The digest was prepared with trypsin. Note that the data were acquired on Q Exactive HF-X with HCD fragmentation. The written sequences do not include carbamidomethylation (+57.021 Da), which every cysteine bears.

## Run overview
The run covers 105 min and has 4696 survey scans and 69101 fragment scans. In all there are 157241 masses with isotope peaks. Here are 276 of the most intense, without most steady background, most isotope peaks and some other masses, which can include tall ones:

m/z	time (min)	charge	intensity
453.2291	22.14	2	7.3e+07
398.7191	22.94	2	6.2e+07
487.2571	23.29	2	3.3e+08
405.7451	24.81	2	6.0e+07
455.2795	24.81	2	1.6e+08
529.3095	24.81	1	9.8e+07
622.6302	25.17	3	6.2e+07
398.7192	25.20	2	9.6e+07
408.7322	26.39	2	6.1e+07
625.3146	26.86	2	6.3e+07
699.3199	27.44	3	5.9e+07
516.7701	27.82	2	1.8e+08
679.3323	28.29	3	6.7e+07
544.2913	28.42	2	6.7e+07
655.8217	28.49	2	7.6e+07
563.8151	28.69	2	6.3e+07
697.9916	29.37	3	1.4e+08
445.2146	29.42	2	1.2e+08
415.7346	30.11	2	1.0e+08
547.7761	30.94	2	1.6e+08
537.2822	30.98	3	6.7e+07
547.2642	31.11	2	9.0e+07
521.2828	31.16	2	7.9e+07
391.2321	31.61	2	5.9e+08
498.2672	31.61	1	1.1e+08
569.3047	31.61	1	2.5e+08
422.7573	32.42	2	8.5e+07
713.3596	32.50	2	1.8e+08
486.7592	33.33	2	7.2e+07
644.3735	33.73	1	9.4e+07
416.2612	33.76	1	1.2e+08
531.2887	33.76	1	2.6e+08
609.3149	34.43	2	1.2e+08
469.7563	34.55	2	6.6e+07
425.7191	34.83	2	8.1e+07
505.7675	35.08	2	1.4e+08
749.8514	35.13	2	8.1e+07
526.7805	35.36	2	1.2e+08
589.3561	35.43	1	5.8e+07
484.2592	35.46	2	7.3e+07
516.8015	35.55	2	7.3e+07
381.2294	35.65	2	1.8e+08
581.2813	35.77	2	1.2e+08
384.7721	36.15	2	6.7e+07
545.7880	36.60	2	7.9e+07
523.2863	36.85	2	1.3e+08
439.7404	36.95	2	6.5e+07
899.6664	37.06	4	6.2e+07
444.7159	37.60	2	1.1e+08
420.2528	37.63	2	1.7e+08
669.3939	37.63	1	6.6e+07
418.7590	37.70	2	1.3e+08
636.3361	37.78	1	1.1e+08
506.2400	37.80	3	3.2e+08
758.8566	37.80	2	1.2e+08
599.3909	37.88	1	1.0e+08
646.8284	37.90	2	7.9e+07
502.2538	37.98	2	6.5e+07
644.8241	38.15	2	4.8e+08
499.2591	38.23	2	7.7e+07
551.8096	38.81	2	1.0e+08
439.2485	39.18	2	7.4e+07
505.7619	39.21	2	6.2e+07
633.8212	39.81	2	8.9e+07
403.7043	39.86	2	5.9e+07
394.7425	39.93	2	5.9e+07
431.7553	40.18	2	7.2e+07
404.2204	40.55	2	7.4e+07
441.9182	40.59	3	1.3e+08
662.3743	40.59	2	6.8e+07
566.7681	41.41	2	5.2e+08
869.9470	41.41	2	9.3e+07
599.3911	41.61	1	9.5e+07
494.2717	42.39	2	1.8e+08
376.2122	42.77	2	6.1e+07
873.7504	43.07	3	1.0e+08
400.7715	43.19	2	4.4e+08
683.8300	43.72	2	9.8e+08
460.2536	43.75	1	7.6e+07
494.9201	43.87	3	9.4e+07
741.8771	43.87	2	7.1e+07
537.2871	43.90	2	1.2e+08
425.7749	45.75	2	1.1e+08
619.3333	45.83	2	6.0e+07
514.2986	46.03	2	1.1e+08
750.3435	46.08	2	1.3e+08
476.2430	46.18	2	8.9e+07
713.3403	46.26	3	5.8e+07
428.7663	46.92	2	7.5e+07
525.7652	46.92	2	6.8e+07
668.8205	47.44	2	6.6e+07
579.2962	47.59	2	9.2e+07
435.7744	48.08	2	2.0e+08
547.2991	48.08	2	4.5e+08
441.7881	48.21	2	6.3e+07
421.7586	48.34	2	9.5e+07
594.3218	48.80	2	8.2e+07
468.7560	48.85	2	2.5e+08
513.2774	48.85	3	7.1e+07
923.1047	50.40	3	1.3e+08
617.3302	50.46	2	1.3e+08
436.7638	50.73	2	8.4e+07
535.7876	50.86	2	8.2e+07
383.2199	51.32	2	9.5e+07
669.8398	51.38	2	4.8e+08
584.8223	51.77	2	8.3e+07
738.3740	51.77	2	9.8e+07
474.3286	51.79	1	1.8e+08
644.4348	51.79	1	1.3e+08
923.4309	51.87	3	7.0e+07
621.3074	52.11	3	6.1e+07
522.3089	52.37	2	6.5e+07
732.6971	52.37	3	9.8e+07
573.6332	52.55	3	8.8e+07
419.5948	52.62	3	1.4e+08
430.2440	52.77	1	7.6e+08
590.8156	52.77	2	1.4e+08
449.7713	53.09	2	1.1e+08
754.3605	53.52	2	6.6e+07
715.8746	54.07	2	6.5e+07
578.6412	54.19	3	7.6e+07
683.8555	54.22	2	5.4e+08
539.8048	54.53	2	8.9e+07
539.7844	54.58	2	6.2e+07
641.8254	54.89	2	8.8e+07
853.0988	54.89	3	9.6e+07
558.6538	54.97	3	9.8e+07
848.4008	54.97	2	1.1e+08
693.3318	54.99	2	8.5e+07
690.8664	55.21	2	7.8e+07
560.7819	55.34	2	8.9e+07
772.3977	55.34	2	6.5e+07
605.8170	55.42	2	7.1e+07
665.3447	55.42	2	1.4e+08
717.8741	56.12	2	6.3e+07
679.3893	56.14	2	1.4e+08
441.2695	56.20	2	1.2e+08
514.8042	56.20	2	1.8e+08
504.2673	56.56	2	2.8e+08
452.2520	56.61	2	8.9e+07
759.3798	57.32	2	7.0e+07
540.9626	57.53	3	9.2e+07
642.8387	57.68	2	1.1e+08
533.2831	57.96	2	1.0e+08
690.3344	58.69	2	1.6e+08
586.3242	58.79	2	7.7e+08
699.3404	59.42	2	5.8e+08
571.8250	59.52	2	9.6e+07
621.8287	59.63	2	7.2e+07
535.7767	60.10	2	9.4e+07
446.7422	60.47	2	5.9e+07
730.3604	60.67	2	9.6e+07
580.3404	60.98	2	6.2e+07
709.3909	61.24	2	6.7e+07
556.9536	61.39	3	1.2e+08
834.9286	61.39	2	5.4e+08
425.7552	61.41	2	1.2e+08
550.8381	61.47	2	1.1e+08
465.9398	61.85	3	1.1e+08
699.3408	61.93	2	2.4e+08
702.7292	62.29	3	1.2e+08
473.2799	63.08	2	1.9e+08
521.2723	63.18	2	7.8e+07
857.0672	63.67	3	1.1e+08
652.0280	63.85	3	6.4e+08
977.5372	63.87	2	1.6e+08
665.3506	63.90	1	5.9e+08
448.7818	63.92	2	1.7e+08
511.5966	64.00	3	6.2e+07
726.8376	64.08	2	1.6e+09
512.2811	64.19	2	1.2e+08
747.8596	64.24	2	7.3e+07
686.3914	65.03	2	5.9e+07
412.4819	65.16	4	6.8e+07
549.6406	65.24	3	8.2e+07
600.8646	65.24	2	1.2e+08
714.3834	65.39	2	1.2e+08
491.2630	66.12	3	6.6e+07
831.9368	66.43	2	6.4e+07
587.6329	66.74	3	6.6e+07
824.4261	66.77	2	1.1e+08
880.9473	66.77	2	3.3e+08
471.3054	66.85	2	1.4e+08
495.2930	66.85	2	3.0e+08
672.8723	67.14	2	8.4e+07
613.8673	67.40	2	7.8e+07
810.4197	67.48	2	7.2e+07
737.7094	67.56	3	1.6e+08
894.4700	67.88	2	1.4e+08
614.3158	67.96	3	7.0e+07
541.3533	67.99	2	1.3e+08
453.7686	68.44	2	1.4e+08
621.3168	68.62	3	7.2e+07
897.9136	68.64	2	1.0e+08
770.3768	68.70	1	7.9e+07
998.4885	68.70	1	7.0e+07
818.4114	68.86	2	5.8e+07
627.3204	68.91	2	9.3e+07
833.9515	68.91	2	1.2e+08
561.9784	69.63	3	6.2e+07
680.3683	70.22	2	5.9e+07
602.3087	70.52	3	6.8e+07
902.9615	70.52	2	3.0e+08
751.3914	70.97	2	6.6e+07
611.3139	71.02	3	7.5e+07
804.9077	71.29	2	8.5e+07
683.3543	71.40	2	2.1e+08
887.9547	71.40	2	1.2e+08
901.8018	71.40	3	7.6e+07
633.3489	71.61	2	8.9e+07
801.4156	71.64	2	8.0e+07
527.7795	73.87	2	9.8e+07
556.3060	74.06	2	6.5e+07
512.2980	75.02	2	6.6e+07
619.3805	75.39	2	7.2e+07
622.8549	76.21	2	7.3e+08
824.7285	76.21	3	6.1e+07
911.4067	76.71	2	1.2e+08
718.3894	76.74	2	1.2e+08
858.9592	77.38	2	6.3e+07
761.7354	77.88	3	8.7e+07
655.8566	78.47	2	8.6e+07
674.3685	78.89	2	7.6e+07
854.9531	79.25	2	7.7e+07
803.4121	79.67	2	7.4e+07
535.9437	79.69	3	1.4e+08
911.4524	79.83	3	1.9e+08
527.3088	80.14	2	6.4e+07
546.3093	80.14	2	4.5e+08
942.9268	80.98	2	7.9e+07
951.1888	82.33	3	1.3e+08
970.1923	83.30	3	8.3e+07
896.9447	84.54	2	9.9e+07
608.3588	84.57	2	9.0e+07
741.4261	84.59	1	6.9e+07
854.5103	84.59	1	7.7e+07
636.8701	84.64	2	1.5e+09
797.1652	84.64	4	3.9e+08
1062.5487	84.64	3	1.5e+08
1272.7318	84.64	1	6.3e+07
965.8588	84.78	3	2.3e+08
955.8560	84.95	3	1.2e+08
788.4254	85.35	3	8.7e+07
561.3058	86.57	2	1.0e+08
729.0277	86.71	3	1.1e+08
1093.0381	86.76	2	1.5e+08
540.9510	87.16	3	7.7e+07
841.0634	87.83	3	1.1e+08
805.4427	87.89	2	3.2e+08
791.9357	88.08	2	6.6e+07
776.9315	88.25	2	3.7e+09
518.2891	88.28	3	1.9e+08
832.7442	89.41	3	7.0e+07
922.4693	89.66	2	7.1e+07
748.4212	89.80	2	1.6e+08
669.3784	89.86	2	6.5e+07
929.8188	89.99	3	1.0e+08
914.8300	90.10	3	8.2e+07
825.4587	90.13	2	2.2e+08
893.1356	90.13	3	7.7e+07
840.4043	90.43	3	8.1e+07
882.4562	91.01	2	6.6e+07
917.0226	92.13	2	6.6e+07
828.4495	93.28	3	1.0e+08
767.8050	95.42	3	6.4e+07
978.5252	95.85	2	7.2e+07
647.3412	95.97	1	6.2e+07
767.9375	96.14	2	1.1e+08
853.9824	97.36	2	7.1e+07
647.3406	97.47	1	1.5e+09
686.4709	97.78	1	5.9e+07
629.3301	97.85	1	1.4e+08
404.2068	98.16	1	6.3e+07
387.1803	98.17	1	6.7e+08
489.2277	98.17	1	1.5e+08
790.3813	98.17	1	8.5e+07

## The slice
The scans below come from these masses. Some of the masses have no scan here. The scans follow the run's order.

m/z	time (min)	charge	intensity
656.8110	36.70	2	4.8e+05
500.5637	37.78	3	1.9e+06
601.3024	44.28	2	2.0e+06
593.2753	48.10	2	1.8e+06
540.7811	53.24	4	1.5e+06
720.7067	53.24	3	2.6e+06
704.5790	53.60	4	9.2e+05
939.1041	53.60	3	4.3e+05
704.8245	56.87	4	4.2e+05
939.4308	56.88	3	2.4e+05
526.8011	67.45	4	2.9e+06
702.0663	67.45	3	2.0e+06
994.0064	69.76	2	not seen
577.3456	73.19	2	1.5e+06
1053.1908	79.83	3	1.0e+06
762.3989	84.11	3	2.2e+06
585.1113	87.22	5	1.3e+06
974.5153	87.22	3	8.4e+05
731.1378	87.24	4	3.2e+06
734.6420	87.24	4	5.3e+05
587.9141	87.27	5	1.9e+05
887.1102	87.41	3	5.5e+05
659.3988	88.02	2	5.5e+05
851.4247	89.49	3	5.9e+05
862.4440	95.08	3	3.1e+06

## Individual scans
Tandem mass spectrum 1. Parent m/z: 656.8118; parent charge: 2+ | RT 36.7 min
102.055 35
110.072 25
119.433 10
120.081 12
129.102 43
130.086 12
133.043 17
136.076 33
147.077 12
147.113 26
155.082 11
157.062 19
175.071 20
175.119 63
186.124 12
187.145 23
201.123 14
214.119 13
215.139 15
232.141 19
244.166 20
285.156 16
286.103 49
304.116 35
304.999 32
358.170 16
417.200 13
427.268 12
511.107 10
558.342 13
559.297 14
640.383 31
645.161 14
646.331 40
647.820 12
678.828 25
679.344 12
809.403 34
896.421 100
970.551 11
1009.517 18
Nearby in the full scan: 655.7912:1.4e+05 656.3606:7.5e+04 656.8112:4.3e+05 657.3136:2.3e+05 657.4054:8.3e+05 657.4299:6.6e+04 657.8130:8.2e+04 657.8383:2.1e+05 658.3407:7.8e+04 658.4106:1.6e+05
Candidates, best first:
1) SSELSYSNNVGR (confidence 99%)
Explained peaks:
102.055: E immonium
136.076: Y immonium
147.077: a2
157.062: b2-H2O
175.071: b2
175.119: y1
186.124: internal NV-CO
201.123: internal LS
214.119: internal NV
232.141: y2
286.103: b3-H2O
304.116: b3
417.200: b4
559.297: y5
646.331: y6
809.403: y7
896.421: y8
1009.517: y9

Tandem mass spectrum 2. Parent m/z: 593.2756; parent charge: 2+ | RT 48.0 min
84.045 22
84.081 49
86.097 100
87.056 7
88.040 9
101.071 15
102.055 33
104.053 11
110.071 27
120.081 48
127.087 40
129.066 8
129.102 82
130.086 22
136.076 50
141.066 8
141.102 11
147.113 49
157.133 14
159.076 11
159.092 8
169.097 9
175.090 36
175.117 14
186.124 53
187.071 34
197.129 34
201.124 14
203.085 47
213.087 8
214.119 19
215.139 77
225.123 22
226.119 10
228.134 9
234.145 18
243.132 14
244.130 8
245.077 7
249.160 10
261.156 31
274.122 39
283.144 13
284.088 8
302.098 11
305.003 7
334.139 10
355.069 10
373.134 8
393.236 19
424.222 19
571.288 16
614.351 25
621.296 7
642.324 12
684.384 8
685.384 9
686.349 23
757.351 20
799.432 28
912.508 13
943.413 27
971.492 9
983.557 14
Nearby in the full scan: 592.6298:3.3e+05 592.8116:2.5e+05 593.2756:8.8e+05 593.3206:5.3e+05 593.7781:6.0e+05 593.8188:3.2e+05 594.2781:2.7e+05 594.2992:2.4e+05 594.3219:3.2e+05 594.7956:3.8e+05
Candidates, best first:
1) ELGEDAFYNK (confidence 99%)
Explained peaks:
84.045: E-H2O immonium
84.081: K-NH3 immonium
86.097: L/I immonium
87.056: N immonium
88.040: D immonium
102.055: a1
120.081: F immonium
129.102: y1-H2O
130.086: y1-NH3
136.076: Y immonium
147.113: y1
215.139: a2
225.123: b2-H2O
243.132: b2
244.130: y2-NH3
261.156: y2
284.088: internal GED-H2O
302.098: internal GED
334.139: internal DAF
373.134: internal GEDA
424.222: y3
571.288: y4
642.324: y5
757.351: y6
943.413: y8

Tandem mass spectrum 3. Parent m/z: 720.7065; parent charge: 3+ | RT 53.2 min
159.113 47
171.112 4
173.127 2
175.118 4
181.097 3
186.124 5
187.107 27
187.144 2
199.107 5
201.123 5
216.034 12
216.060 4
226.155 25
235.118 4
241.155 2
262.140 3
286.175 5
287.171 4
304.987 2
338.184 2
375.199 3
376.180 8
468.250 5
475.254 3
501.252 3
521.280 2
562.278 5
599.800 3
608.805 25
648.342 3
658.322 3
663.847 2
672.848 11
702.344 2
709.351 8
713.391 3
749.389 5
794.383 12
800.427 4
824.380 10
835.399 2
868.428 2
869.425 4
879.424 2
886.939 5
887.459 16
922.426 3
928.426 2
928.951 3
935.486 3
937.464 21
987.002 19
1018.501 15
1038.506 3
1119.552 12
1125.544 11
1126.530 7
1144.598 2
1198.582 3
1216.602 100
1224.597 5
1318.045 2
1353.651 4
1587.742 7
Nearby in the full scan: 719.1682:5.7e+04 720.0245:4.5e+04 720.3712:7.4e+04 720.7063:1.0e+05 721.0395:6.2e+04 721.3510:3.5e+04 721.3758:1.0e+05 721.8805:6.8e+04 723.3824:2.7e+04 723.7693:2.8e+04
Candidates, best first:
1) SVVTGKPHEVSTLDFSVNDK isolated at M+1 (confidence 99%)
Explained peaks:
159.113: a2
187.107: b2
262.140: y2
286.175: b3
287.171: internal TGK
376.180: y3
468.250: b9²⁺
475.254: y4
562.278: y5
709.351: y6
794.383: y14²⁺
824.380: y7
886.939: y16²⁺
928.951: y17-NH3²⁺
935.486: b9
937.464: y8
987.002: y18²⁺
1038.506: y9
1125.544: y10
1224.597: y11
1353.651: y12
1587.742: y14

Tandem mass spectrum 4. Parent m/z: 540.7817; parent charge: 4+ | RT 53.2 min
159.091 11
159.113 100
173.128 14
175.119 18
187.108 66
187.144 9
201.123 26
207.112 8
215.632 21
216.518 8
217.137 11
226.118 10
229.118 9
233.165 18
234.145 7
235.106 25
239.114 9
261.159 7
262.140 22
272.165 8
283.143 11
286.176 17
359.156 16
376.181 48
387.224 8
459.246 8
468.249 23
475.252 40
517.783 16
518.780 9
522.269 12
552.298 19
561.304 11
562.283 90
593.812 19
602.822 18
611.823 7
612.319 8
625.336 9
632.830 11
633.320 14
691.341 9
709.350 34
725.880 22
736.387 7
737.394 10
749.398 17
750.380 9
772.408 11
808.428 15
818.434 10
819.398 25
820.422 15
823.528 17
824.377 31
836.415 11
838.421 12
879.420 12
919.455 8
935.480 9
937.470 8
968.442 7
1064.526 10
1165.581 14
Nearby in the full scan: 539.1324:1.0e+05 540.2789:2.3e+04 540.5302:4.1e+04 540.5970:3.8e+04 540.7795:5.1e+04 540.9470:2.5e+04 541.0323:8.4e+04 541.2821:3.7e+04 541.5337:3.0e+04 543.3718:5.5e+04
Candidates, best first:
1) SVVTGKPHEVSTLDFSVNDK isolated at M+1 (confidence 99%)
Explained peaks:
159.113: a2
173.128: internal VT-CO
187.108: b2
201.123: internal VT
207.112: internal FS-CO
229.118: internal EV
235.106: internal FS
262.140: y2
286.176: b3
359.156: y3-NH3
376.181: y3
387.224: b4
459.246: b9-H2O²⁺
468.249: b9²⁺
475.252: y4
517.783: b10²⁺
552.298: b11-H2O²⁺
561.304: b11²⁺
562.283: y5
602.822: b12-H2O²⁺
611.823: b12²⁺
612.319: b12²⁺ iso1
633.320: b18³⁺
691.341: y6-H2O
709.350: y6
725.880: b14²⁺
824.377: y7
919.455: y8-H2O
935.480: b9
937.470: y8

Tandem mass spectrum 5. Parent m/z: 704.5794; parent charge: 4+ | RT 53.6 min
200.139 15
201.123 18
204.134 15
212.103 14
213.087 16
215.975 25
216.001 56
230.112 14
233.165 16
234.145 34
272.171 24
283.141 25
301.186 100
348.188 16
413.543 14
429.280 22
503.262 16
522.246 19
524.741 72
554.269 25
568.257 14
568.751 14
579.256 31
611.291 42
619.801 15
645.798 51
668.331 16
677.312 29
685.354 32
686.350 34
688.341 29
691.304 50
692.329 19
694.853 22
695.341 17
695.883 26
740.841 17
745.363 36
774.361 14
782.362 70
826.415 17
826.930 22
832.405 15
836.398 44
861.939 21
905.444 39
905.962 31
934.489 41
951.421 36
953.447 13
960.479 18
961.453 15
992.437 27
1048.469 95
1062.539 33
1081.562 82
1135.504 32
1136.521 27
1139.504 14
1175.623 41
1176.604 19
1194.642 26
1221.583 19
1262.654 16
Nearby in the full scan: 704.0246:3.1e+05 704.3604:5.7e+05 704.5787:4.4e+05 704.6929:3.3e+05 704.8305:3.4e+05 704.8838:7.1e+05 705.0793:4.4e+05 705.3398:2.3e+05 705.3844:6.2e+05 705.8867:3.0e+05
Candidates, best first:
1) TNHIGHNGYLNCVTVSPDGSLCASGGK (confidence 99%)
Explained peaks:
204.134: y2
348.188: y4
524.741: y11²⁺
554.269: b10²⁺
568.257: y12²⁺
579.256: y6
611.291: b11²⁺
691.304: b12²⁺
740.841: b13²⁺
774.361: b7
782.362: b14-H2O²⁺
836.398: y9
951.421: y10
1048.469: y11
1135.504: y12
1221.583: b11

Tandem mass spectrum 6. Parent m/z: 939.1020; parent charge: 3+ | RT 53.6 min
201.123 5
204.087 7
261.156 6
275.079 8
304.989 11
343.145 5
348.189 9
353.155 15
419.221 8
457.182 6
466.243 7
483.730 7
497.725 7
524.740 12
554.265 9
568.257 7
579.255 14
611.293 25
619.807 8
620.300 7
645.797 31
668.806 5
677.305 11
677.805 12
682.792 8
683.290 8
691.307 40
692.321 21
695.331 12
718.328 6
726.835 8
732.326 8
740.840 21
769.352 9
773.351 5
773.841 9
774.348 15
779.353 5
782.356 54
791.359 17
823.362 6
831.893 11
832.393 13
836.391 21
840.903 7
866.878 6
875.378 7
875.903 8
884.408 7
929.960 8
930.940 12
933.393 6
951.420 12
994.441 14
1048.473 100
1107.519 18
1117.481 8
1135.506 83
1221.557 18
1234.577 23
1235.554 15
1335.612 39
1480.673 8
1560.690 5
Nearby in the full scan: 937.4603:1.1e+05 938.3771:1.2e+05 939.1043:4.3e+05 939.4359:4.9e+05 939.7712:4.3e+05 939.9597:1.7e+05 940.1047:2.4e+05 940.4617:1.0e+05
The same neutral mass as scan 5, in a different charge state and at about the same time. The peaks in common include scan 5's y4, y6, y9, y10, y11, y11²⁺, y12 and y12²⁺.
Candidates, best first:
1) TNHIGHNGYLNCVTVSPDGSLCASGGK (confidence 99%)
Explained peaks:
201.123: internal VT
261.156: y3
275.079: internal NC
348.189: y4
353.155: b3
419.221: y5
466.243: b4
497.725: b9²⁺
524.740: y11²⁺
554.265: b10²⁺
568.257: y12²⁺
579.255: y6
611.293: b11²⁺
682.792: b12-NH3²⁺
683.290: b12-NH3²⁺ iso1
691.307: b12²⁺
732.326: b13-NH3²⁺
740.840: b13²⁺
782.356: b14-H2O²⁺
791.359: b14²⁺
831.893: b15-H2O²⁺
832.393: b15-NH3²⁺
836.391: y9
840.903: b15²⁺
875.903: b16-NH3²⁺
884.408: b16²⁺
933.393: y10-H2O
951.420: y10
994.441: b9
1048.473: y11
1107.519: b10
1117.481: y12-H2O
1135.506: y12
1221.557: b11
1234.577: y13
1335.612: y14
1480.673: b13

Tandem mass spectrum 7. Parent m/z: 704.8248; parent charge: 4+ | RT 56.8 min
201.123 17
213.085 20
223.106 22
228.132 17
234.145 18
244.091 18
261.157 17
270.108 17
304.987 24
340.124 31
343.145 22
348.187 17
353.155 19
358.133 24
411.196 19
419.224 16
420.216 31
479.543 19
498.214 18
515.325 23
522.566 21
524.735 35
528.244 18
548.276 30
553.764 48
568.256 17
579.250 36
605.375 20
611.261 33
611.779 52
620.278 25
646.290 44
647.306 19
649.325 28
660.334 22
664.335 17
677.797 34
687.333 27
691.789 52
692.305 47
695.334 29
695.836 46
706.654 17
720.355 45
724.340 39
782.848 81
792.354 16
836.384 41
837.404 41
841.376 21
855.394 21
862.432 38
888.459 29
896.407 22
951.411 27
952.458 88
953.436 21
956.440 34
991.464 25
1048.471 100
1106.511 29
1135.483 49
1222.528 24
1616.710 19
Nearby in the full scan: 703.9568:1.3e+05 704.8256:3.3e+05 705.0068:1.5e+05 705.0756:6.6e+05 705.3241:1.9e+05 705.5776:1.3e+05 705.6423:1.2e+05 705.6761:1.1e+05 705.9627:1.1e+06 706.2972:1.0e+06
Relative to scan 5, the neutral mass is about 0.98 Da heavier. Recurring here: that scan's y4, y6, y9, y10, y11, y11²⁺, y12 and y12²⁺. Moved by the same mass, divided by the ion's charge: scan 5's b11²⁺ to 611.779, b12²⁺ to 691.789.
Candidates, best first:
1) TNHIGHN[Deamidated]GYLNCVTVSPDGSLCASGGK (confidence 95%)
Explained peaks:
261.157: y3
270.108: internal PDG
348.187: y4
353.155: b3
419.224: y5
498.214: b9²⁺
524.735: y11²⁺
528.244: b14³⁺
568.256: y12²⁺
579.250: y6
611.779: b11²⁺
660.334: b6
691.789: b12²⁺
782.848: b14-H2O²⁺
836.384: y9
841.376: b15²⁺
951.411: y10
1048.471: y11
1135.483: y12
1222.528: b11

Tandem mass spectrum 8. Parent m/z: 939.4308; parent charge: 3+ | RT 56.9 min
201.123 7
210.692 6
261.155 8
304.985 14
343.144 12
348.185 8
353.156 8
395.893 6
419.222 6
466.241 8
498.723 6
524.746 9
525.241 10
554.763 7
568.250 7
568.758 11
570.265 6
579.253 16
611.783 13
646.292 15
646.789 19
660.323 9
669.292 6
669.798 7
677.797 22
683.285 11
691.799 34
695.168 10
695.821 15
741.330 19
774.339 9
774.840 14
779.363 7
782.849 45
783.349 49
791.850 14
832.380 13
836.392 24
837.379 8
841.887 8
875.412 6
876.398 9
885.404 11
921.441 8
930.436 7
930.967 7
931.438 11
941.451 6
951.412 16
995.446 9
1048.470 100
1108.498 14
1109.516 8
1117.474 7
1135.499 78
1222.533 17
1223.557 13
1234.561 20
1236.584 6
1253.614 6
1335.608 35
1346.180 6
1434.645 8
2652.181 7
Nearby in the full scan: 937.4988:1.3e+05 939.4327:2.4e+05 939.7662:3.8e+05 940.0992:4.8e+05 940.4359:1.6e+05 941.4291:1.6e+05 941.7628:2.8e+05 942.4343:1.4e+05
Same neutral mass as scan 7, in a different charge state and at about the same time. Shared peaks include scan 7's y5, y6, y9, y10, y11, y11²⁺, y12 and y12²⁺.
Candidates, best first:
1) TNHIGHN[Deamidated]GYLNCVTVSPDGSLCASGGK (confidence 95%)
Explained peaks:
201.123: internal VT
261.155: y3
348.185: y4
353.156: b3
419.222: y5
466.241: b4
524.746: y11²⁺
554.763: b10²⁺
568.250: y12²⁺
579.253: y6
611.783: b11²⁺
660.323: b6
683.285: b12-NH3²⁺
691.799: b12²⁺
741.330: b13²⁺
779.363: y8
782.849: b14-H2O²⁺
783.349: b14-NH3²⁺
791.850: b14²⁺
832.380: b8
836.392: y9
876.398: b16-NH3²⁺
951.412: y10
995.446: b9
1048.470: y11
1108.498: b10
1117.474: y12-H2O
1135.499: y12
1223.557: y24-H2O²⁺
1234.561: y13
1335.608: y14
2652.181: b26-H2O

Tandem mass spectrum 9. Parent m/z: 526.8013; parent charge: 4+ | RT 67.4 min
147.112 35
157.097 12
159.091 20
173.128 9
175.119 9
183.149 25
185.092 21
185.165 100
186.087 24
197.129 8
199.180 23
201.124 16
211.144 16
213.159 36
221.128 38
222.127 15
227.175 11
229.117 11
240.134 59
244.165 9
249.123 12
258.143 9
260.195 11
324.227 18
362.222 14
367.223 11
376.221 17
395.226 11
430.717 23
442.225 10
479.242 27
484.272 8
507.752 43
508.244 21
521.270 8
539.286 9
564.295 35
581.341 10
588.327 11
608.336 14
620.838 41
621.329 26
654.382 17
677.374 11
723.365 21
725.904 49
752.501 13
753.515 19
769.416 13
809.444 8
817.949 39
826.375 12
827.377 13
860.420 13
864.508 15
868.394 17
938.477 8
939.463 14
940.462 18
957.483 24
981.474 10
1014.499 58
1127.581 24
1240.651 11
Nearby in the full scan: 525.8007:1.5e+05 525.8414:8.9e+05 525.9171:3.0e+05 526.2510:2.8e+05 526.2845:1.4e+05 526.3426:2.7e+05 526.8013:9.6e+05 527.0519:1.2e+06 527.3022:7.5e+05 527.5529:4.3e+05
Candidates, best first:
1) LVEKPSPILLGPHDFSNIK (confidence 99%)
Explained peaks:
147.112: y1
157.097: internal PS-CO
183.149: internal PI-CO
185.092: internal PS
185.165: a2
199.180: internal IL-CO
201.124: internal VE-CO
211.144: internal PI
213.159: b2
227.175: internal IL
229.117: internal VE
240.134: internal EK-H2O
258.143: internal EK
260.195: y2
324.227: internal PIL
376.221: b7²⁺
395.226: internal PSPI
430.717: y7²⁺
442.225: internal EKPS
479.242: y8²⁺
484.272: y13³⁺
507.752: y9²⁺
564.295: y10²⁺
588.327: y16³⁺
608.336: y5
620.838: y11²⁺
654.382: b6
677.374: y12²⁺
723.365: y6
725.904: y13²⁺
769.416: y14²⁺
809.444: y15-NH3²⁺
817.949: y15²⁺
860.420: y7
864.508: b8
939.463: y8-H2O
940.462: y8-NH3
957.483: y8
1014.499: y9
1127.581: y10
1240.651: y11

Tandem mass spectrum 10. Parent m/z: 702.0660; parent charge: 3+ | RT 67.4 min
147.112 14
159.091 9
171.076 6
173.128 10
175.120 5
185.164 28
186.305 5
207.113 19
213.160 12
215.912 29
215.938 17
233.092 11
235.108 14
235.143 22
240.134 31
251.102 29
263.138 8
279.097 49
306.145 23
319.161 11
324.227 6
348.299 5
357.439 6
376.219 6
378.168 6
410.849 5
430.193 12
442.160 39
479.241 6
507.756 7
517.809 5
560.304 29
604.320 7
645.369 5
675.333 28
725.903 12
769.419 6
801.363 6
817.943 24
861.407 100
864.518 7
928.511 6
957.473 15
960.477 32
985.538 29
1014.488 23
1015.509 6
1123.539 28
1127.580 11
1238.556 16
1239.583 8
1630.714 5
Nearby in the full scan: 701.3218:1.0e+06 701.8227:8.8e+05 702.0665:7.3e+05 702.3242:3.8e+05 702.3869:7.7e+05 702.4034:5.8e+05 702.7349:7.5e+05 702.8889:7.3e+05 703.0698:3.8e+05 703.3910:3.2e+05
Same neutral mass as scan 9, at another charge and at about the same time. The peaks in common include scan 9's y8, y8²⁺, y9, y9²⁺, y10, y13²⁺, y14²⁺ and y15²⁺.
Candidates, best first:
1) LVEKPSPILLGPHDFSNIK (confidence 99%)
Explained peaks:
147.112: y1
185.164: a2
213.160: b2
376.219: b7²⁺
479.241: y8²⁺
507.756: y9²⁺
725.903: y13²⁺
769.419: y14²⁺
817.943: y15²⁺
864.518: b8
957.473: y8
1014.488: y9
1127.580: y10

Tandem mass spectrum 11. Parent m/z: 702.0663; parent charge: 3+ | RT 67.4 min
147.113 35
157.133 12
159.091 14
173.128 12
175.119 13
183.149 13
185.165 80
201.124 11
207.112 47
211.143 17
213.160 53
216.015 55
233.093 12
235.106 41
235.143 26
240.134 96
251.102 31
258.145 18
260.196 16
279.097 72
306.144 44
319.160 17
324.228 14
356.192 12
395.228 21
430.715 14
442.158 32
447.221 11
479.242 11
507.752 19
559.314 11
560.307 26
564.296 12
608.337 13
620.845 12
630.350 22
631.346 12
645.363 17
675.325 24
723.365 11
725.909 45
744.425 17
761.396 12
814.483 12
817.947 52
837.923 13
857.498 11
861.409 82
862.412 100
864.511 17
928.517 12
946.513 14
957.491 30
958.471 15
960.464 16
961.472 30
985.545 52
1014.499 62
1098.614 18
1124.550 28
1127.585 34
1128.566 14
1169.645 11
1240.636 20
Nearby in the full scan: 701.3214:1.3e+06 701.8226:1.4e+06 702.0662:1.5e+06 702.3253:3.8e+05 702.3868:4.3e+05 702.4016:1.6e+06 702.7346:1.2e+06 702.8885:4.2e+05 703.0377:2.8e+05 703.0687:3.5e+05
Same precursor as scan 10 and at about the same time. Shared peaks include that scan's b8, y1, y8²⁺, y9, y9²⁺, y10, y13²⁺ and y15²⁺.
Candidates, best first:
1) LVEKPSPILLGPHDFSNIK (confidence 99%)
Explained peaks:
147.113: y1
185.165: a2
213.160: b2
260.196: y2
324.228: internal PIL
395.228: internal PSPI
430.715: y7²⁺
479.242: y8²⁺
507.752: y9²⁺
564.296: y10²⁺
608.337: y5
620.845: y11²⁺
631.346: y17³⁺
723.365: y6
725.909: y13²⁺
817.947: y15²⁺
864.511: b8
946.513: y17²⁺
1014.499: y9
1127.585: y10

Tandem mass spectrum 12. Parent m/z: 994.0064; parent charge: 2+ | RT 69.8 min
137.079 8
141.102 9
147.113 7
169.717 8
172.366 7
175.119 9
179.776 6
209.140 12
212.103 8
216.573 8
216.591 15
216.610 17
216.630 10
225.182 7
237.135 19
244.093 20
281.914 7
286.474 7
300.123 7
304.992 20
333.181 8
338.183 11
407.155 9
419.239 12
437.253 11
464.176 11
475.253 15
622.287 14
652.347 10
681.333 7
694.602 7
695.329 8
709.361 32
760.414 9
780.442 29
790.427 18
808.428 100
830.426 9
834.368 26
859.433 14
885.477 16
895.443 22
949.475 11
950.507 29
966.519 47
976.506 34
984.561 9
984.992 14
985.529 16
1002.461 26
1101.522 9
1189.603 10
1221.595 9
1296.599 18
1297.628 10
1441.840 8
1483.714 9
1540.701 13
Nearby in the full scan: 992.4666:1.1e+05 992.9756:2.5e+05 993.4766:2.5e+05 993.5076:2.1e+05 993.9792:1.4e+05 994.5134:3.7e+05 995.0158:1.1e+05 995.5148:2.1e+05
Candidates, best first:
1) KGFIGPGLDVPAPDMGTGEK isolated at M+1 (confidence 90%)
Explained peaks:
147.113: y1
333.181: y3
622.287: y6
834.368: y8
885.477: b9
984.561: b10
984.992: precursor-NH3²⁺
1002.461: y10
1101.522: y11
1483.714: y15
1540.701: y16

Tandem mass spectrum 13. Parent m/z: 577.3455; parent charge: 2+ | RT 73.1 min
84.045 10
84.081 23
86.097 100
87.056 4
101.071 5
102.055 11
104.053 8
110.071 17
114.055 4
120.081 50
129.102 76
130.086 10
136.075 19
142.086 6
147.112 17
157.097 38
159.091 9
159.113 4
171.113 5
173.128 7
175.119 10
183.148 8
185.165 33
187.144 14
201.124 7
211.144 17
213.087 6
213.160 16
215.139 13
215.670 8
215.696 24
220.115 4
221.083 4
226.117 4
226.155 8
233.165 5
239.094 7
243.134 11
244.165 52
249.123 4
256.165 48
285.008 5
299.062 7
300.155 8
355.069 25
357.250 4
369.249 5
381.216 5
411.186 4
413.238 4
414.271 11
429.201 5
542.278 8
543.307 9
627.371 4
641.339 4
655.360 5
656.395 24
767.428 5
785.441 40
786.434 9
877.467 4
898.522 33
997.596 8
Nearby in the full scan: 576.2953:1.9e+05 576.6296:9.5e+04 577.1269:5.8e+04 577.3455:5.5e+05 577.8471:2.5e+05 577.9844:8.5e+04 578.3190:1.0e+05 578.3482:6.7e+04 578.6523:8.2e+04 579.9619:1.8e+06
Candidates, best first:
1) GVVLEIEGLPK (confidence 99%)
Explained peaks:
84.045: E-H2O immonium
84.081: K-NH3 immonium
86.097: L/I immonium
102.055: E immonium
129.102: a2
130.086: y1-NH3
147.112: y1
157.097: b2
171.113: internal GL
183.148: internal LP-CO
185.165: internal VL-CO
211.144: internal LP
213.160: internal VL
215.139: internal LE-CO
226.155: y2-H2O
243.134: internal LE
244.165: y2
256.165: b3
300.155: internal IEG
357.250: y3
369.249: b4
413.238: internal IEGL
414.271: y4
429.201: internal EIEG
543.307: y5
656.395: y6
767.428: y7-H2O
785.441: y7
898.522: y8
997.596: y9

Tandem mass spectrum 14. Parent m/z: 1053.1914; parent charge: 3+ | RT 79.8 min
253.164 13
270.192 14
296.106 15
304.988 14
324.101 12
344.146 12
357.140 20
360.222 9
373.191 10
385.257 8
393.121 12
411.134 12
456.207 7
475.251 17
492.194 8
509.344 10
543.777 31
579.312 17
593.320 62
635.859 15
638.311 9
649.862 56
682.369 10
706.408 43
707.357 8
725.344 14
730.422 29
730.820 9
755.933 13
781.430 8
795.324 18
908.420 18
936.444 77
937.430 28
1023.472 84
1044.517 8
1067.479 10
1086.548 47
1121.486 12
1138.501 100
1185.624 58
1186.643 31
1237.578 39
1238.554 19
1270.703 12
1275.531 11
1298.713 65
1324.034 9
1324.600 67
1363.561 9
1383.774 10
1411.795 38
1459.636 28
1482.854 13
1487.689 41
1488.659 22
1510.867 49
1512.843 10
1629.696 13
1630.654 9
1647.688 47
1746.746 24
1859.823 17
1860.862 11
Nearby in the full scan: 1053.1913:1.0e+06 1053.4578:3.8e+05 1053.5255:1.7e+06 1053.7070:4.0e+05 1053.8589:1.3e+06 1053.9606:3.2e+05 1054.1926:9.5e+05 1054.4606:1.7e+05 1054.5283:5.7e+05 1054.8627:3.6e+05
Candidates, best first:
1) LRPLSYPGSDVILVCYSVDSPNSYDNVK (confidence 99%)
Explained peaks:
253.164: b2-NH3
270.192: b2
296.106: internal CY-CO
324.101: internal CY
357.140: internal PGSD
360.222: y3
373.191: internal LVC
393.121: internal CYS-H2O
411.134: internal CYS
456.207: internal PGSDV
475.251: y4
543.777: b10²⁺
593.320: b11²⁺
638.311: y5
649.862: b12²⁺
706.408: b13²⁺
725.344: y6
730.422: b6
755.933: b14²⁺
936.444: y8
1023.472: y9
1086.548: b10
1121.486: y10-NH3
1138.501: y10
1185.624: b11
1237.578: y11
1298.713: b12
1324.600: y12
1411.795: b13
1487.689: y13
1510.867: b14
1629.696: y14-H2O
1630.654: y14-NH3
1647.688: y14
1746.746: y15
1859.823: y16

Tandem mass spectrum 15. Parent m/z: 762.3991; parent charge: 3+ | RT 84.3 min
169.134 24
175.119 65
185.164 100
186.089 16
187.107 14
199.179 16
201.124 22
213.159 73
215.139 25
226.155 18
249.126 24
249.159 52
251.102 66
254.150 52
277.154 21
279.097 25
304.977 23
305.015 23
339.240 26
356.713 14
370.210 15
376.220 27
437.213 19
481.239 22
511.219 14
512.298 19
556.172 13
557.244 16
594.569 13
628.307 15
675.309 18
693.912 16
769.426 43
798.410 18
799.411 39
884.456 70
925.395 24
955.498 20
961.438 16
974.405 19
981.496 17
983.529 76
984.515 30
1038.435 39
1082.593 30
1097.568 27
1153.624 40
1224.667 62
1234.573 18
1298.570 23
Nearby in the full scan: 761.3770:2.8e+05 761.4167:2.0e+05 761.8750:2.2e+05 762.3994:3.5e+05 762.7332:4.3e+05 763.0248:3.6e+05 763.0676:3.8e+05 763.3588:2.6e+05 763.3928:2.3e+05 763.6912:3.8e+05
Candidates, best first:
1) VIYLEDNDVAAVVDGSLSIHR (confidence 99%)
Explained peaks:
175.119: y1
185.164: a2
201.124: internal SL
213.159: b2
249.159: internal IY-CO
277.154: internal IY
356.713: y6²⁺
376.220: b3
512.298: y4
769.426: y7
884.456: y8
955.498: y18²⁺
983.529: y9
1082.593: y10
1153.624: y11
1224.667: y12

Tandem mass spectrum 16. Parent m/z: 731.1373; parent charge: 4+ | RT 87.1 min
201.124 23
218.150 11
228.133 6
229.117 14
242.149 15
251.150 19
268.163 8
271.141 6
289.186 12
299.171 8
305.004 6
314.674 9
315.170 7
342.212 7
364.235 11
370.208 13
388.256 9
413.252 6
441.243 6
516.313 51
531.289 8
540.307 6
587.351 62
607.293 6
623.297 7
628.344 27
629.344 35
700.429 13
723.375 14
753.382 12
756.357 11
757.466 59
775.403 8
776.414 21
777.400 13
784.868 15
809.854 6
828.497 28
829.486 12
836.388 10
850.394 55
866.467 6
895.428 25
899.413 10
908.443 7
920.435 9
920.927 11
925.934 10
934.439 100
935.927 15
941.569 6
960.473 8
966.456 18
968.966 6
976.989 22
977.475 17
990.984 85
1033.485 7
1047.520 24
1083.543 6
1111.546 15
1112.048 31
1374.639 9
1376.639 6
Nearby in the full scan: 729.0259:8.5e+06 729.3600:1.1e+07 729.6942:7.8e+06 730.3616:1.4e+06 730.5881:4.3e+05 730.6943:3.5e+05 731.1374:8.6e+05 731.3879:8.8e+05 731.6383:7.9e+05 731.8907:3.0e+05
Candidates, best first:
1) LHIHDTCGVNNLHGMPAILAGIAGAVAAK (confidence 99%)
Explained peaks:
201.124: y2-NH3
218.150: y2
228.133: internal NL
242.149: b4-H2O²⁺
251.150: b2
271.141: internal GVN
289.186: y3
299.171: internal GIAG
342.212: y8-NH3²⁺
364.235: b3
388.256: y4
441.243: internal VNNL
516.313: y6
587.351: y7
623.297: b17³⁺
700.429: y8
756.357: b13²⁺
757.466: y9
784.868: b14²⁺
828.497: y10
850.394: b15²⁺
925.934: b17-NH3²⁺
934.439: b17²⁺
941.569: y11
990.984: b18²⁺
1033.485: b9
1047.520: b19²⁺
1111.546: b21²⁺
1112.048: b21²⁺ iso1
1374.639: b12

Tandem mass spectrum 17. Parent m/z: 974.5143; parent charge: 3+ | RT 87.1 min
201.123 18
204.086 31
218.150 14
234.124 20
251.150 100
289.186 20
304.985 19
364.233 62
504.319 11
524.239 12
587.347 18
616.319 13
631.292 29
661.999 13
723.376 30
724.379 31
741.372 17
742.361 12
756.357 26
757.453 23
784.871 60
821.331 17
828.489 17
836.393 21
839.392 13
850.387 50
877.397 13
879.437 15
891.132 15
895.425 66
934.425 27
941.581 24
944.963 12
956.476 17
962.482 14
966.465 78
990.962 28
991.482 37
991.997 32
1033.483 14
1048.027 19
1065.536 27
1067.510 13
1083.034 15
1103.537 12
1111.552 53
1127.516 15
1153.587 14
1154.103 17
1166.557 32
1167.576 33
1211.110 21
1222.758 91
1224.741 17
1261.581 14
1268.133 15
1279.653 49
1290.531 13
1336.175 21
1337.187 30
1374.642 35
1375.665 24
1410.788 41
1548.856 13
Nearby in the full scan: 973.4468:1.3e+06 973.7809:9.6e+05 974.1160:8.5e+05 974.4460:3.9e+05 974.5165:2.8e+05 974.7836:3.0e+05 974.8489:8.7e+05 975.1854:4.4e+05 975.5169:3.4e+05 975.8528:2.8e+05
Same neutral mass as scan 16, in a different charge state and at about the same time. Recurring here: scan 16's b18²⁺, b21²⁺, y2, y3, y7, y9, y10 and y11.
Candidates, best first:
1) LHIHDTCGVNNLHGMPAILAGIAGAVAAK (confidence 99%)
Explained peaks:
201.123: y2-NH3
218.150: y2
251.150: b2
289.186: y3
364.233: b3
587.347: y7
616.319: b5
631.292: b11²⁺
756.357: b13²⁺
757.453: y9
784.871: b14²⁺
828.489: y10
850.387: b15²⁺
877.397: b7
891.132: y27³⁺
934.425: b8
941.581: y11
990.962: b18²⁺
1033.483: b9
1083.034: b20²⁺
1111.552: b21²⁺
1153.587: y24²⁺
1211.110: y25²⁺
1222.758: y14
1261.581: b11
1279.653: y26²⁺
1336.175: y27²⁺
1374.642: b12
1410.788: y16

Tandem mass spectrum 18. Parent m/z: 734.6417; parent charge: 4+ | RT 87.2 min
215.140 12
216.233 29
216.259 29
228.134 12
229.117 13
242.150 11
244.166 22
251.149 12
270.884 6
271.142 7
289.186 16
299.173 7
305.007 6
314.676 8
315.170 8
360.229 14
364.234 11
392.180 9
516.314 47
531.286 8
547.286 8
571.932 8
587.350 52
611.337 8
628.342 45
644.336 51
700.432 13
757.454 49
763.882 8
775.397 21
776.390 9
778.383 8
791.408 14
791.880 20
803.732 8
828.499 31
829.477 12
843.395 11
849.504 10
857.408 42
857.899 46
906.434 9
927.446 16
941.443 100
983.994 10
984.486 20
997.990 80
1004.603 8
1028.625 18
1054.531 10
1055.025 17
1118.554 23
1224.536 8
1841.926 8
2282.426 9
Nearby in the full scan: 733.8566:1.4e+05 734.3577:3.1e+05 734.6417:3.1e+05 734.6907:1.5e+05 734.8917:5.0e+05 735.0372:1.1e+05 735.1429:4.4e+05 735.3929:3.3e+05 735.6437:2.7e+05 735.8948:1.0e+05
Candidates, best first: unassigned

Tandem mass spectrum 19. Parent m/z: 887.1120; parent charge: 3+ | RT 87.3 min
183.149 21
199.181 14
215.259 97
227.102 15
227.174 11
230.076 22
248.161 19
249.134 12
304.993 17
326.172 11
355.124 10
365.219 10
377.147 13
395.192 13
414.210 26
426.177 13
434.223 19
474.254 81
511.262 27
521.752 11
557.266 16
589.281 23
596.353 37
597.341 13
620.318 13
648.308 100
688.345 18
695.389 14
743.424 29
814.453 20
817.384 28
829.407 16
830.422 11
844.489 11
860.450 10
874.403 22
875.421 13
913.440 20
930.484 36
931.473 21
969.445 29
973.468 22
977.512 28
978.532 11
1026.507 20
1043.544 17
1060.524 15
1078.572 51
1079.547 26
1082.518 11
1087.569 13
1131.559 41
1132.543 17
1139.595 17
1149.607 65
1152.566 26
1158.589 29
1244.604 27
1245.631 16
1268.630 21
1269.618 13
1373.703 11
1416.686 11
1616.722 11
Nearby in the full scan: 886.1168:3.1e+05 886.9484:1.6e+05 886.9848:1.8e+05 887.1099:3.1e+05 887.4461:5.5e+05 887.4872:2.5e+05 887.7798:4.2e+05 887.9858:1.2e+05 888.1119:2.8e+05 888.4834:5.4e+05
Candidates, best first:
1) RDNYVPEVSAIEQDIIEVDPETK (confidence 99%)
Explained peaks:
248.161: y2
326.172: internal VPE
474.254: y4
521.752: b9-H2O²⁺
557.266: b10-H2O²⁺
589.281: y5
620.318: a5
648.308: b5
688.345: y6
817.384: y7
874.403: b7
913.440: y8-NH3
930.484: y8
973.468: b8
1043.544: y9
1060.524: b9
1131.559: b10
1158.589: y10
1244.604: b11
1268.630: y11-H2O
1269.618: y11-NH3

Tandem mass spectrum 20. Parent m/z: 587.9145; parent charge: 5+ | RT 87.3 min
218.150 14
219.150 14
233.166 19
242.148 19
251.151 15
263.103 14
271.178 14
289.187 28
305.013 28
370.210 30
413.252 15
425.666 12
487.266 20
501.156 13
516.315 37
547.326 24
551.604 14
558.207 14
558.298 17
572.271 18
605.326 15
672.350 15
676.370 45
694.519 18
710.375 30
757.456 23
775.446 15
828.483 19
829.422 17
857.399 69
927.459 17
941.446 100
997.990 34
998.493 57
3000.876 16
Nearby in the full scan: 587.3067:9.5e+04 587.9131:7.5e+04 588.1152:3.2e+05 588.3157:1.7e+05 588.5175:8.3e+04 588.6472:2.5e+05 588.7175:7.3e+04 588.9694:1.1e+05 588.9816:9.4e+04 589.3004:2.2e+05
Candidates, best first: no peptide assigned

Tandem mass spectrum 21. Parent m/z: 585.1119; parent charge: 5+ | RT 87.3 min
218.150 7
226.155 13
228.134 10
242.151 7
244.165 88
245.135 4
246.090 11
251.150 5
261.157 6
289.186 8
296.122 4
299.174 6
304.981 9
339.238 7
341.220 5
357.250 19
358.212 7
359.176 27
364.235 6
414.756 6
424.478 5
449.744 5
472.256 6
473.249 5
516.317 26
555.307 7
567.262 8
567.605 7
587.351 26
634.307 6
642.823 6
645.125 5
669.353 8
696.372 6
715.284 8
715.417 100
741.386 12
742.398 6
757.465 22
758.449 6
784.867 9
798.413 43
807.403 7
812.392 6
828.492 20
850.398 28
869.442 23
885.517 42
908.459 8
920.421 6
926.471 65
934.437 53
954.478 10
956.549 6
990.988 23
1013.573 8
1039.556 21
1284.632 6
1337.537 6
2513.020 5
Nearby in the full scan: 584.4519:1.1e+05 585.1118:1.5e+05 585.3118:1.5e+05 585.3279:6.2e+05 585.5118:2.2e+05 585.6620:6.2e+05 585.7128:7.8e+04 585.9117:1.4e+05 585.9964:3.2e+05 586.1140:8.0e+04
The same neutral mass as scan 17, at another charge and at about the same time. The peaks in common include scan 17's b8, b14²⁺, b15²⁺, y2, y3, y7, y9 and y10.
Candidates, best first:
1) LHIHDTCGVNNLHGMPAILAGIAGAVAAK (confidence 90%)
Explained peaks:
218.150: y2
228.134: internal GAV
242.151: internal LAG
251.150: b2
289.186: y3
299.174: internal GIAG
364.235: b3
414.756: y10²⁺
516.317: y6
567.262: b15³⁺
587.351: y7
757.465: y9
784.867: b14²⁺
828.492: y10
850.398: b15²⁺
934.437: b8
990.988: b18²⁺

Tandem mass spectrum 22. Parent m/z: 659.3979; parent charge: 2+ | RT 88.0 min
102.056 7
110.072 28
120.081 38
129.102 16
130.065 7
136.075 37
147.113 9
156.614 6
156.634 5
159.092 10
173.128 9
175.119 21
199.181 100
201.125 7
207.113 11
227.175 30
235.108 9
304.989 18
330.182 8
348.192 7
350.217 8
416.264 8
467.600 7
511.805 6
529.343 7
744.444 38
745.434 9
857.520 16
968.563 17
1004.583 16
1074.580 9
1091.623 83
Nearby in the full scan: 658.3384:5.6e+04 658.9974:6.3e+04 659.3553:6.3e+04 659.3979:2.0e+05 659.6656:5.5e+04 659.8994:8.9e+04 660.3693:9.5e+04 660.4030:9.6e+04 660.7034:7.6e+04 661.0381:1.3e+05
Candidates, best first:
1) IISFLNTIQLR (confidence 98%)
Explained peaks:
120.081: F immonium
173.128: internal IS-CO
175.119: y1
199.181: a2
201.125: internal IS
207.113: internal SF-CO
227.175: b2
235.108: internal SF
330.182: internal ISF-H2O
348.192: internal ISF
416.264: y3
529.343: y4
744.444: y6
857.520: y7
1004.583: y8
1074.580: y9-NH3
1091.623: y9

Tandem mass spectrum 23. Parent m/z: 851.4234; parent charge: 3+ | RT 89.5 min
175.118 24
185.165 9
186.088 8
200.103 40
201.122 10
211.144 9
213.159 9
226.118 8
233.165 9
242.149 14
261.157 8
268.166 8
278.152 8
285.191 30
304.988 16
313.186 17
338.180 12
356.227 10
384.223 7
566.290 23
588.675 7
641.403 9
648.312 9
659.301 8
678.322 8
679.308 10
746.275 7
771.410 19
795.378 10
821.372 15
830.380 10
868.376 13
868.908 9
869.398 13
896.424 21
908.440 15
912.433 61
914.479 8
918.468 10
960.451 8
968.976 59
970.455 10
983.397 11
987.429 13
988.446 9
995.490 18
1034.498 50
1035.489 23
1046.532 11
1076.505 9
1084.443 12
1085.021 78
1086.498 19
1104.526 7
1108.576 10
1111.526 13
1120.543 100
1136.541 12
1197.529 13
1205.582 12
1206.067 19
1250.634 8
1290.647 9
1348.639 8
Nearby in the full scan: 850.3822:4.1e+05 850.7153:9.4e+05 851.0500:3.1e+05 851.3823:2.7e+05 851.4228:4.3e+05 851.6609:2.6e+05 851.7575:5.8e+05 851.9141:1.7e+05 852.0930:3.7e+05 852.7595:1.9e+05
Candidates, best first:
1) AAGLATMISTMRPDIDNIDEYVR (confidence 99%)
Explained peaks:
175.118: y1
200.103: b3
201.122: internal IS
242.149: internal AGL
285.191: a4
313.186: b4
356.227: a5
384.223: b5
566.290: y4
868.908: y14²⁺
908.440: y7
912.433: y15²⁺
960.451: y16-NH3²⁺
968.976: y16²⁺
1034.498: y17²⁺
1076.505: y18-NH3²⁺
1085.021: y18²⁺
1111.526: y19-H2O²⁺
1120.543: y19²⁺
1136.541: y9
1205.582: y21²⁺
1348.639: y11

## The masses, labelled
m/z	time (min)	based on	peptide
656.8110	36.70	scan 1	SSELSYSNNVGR
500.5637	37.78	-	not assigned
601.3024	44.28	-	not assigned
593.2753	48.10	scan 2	ELGEDAFYNK
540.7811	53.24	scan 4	SVVTGKPHEVSTLDFSVNDK isolated at M+1
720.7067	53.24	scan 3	SVVTGKPHEVSTLDFSVNDK isolated at M+1
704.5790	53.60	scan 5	TNHIGHNGYLNCVTVSPDGSLCASGGK
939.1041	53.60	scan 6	TNHIGHNGYLNCVTVSPDGSLCASGGK
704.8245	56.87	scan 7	TNHIGHN[Deamidated]GYLNCVTVSPDGSLCASGGK
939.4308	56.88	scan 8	TNHIGHN[Deamidated]GYLNCVTVSPDGSLCASGGK
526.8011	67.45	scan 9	LVEKPSPILLGPHDFSNIK
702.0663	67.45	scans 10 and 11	LVEKPSPILLGPHDFSNIK
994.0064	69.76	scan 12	KGFIGPGLDVPAPDMGTGEK isolated at M+1
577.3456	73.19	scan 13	GVVLEIEGLPK
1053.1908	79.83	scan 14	LRPLSYPGSDVILVCYSVDSPNSYDNVK
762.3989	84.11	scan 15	VIYLEDNDVAAVVDGSLSIHR
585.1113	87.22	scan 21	LHIHDTCGVNNLHGMPAILAGIAGAVAAK
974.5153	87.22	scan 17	LHIHDTCGVNNLHGMPAILAGIAGAVAAK
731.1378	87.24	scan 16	LHIHDTCGVNNLHGMPAILAGIAGAVAAK
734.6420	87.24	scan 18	not assigned
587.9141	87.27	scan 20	not assigned
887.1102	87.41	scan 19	RDNYVPEVSAIEQDIIEVDPETK
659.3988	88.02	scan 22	IISFLNTIQLR
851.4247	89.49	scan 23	AAGLATMISTMRPDIDNIDEYVR
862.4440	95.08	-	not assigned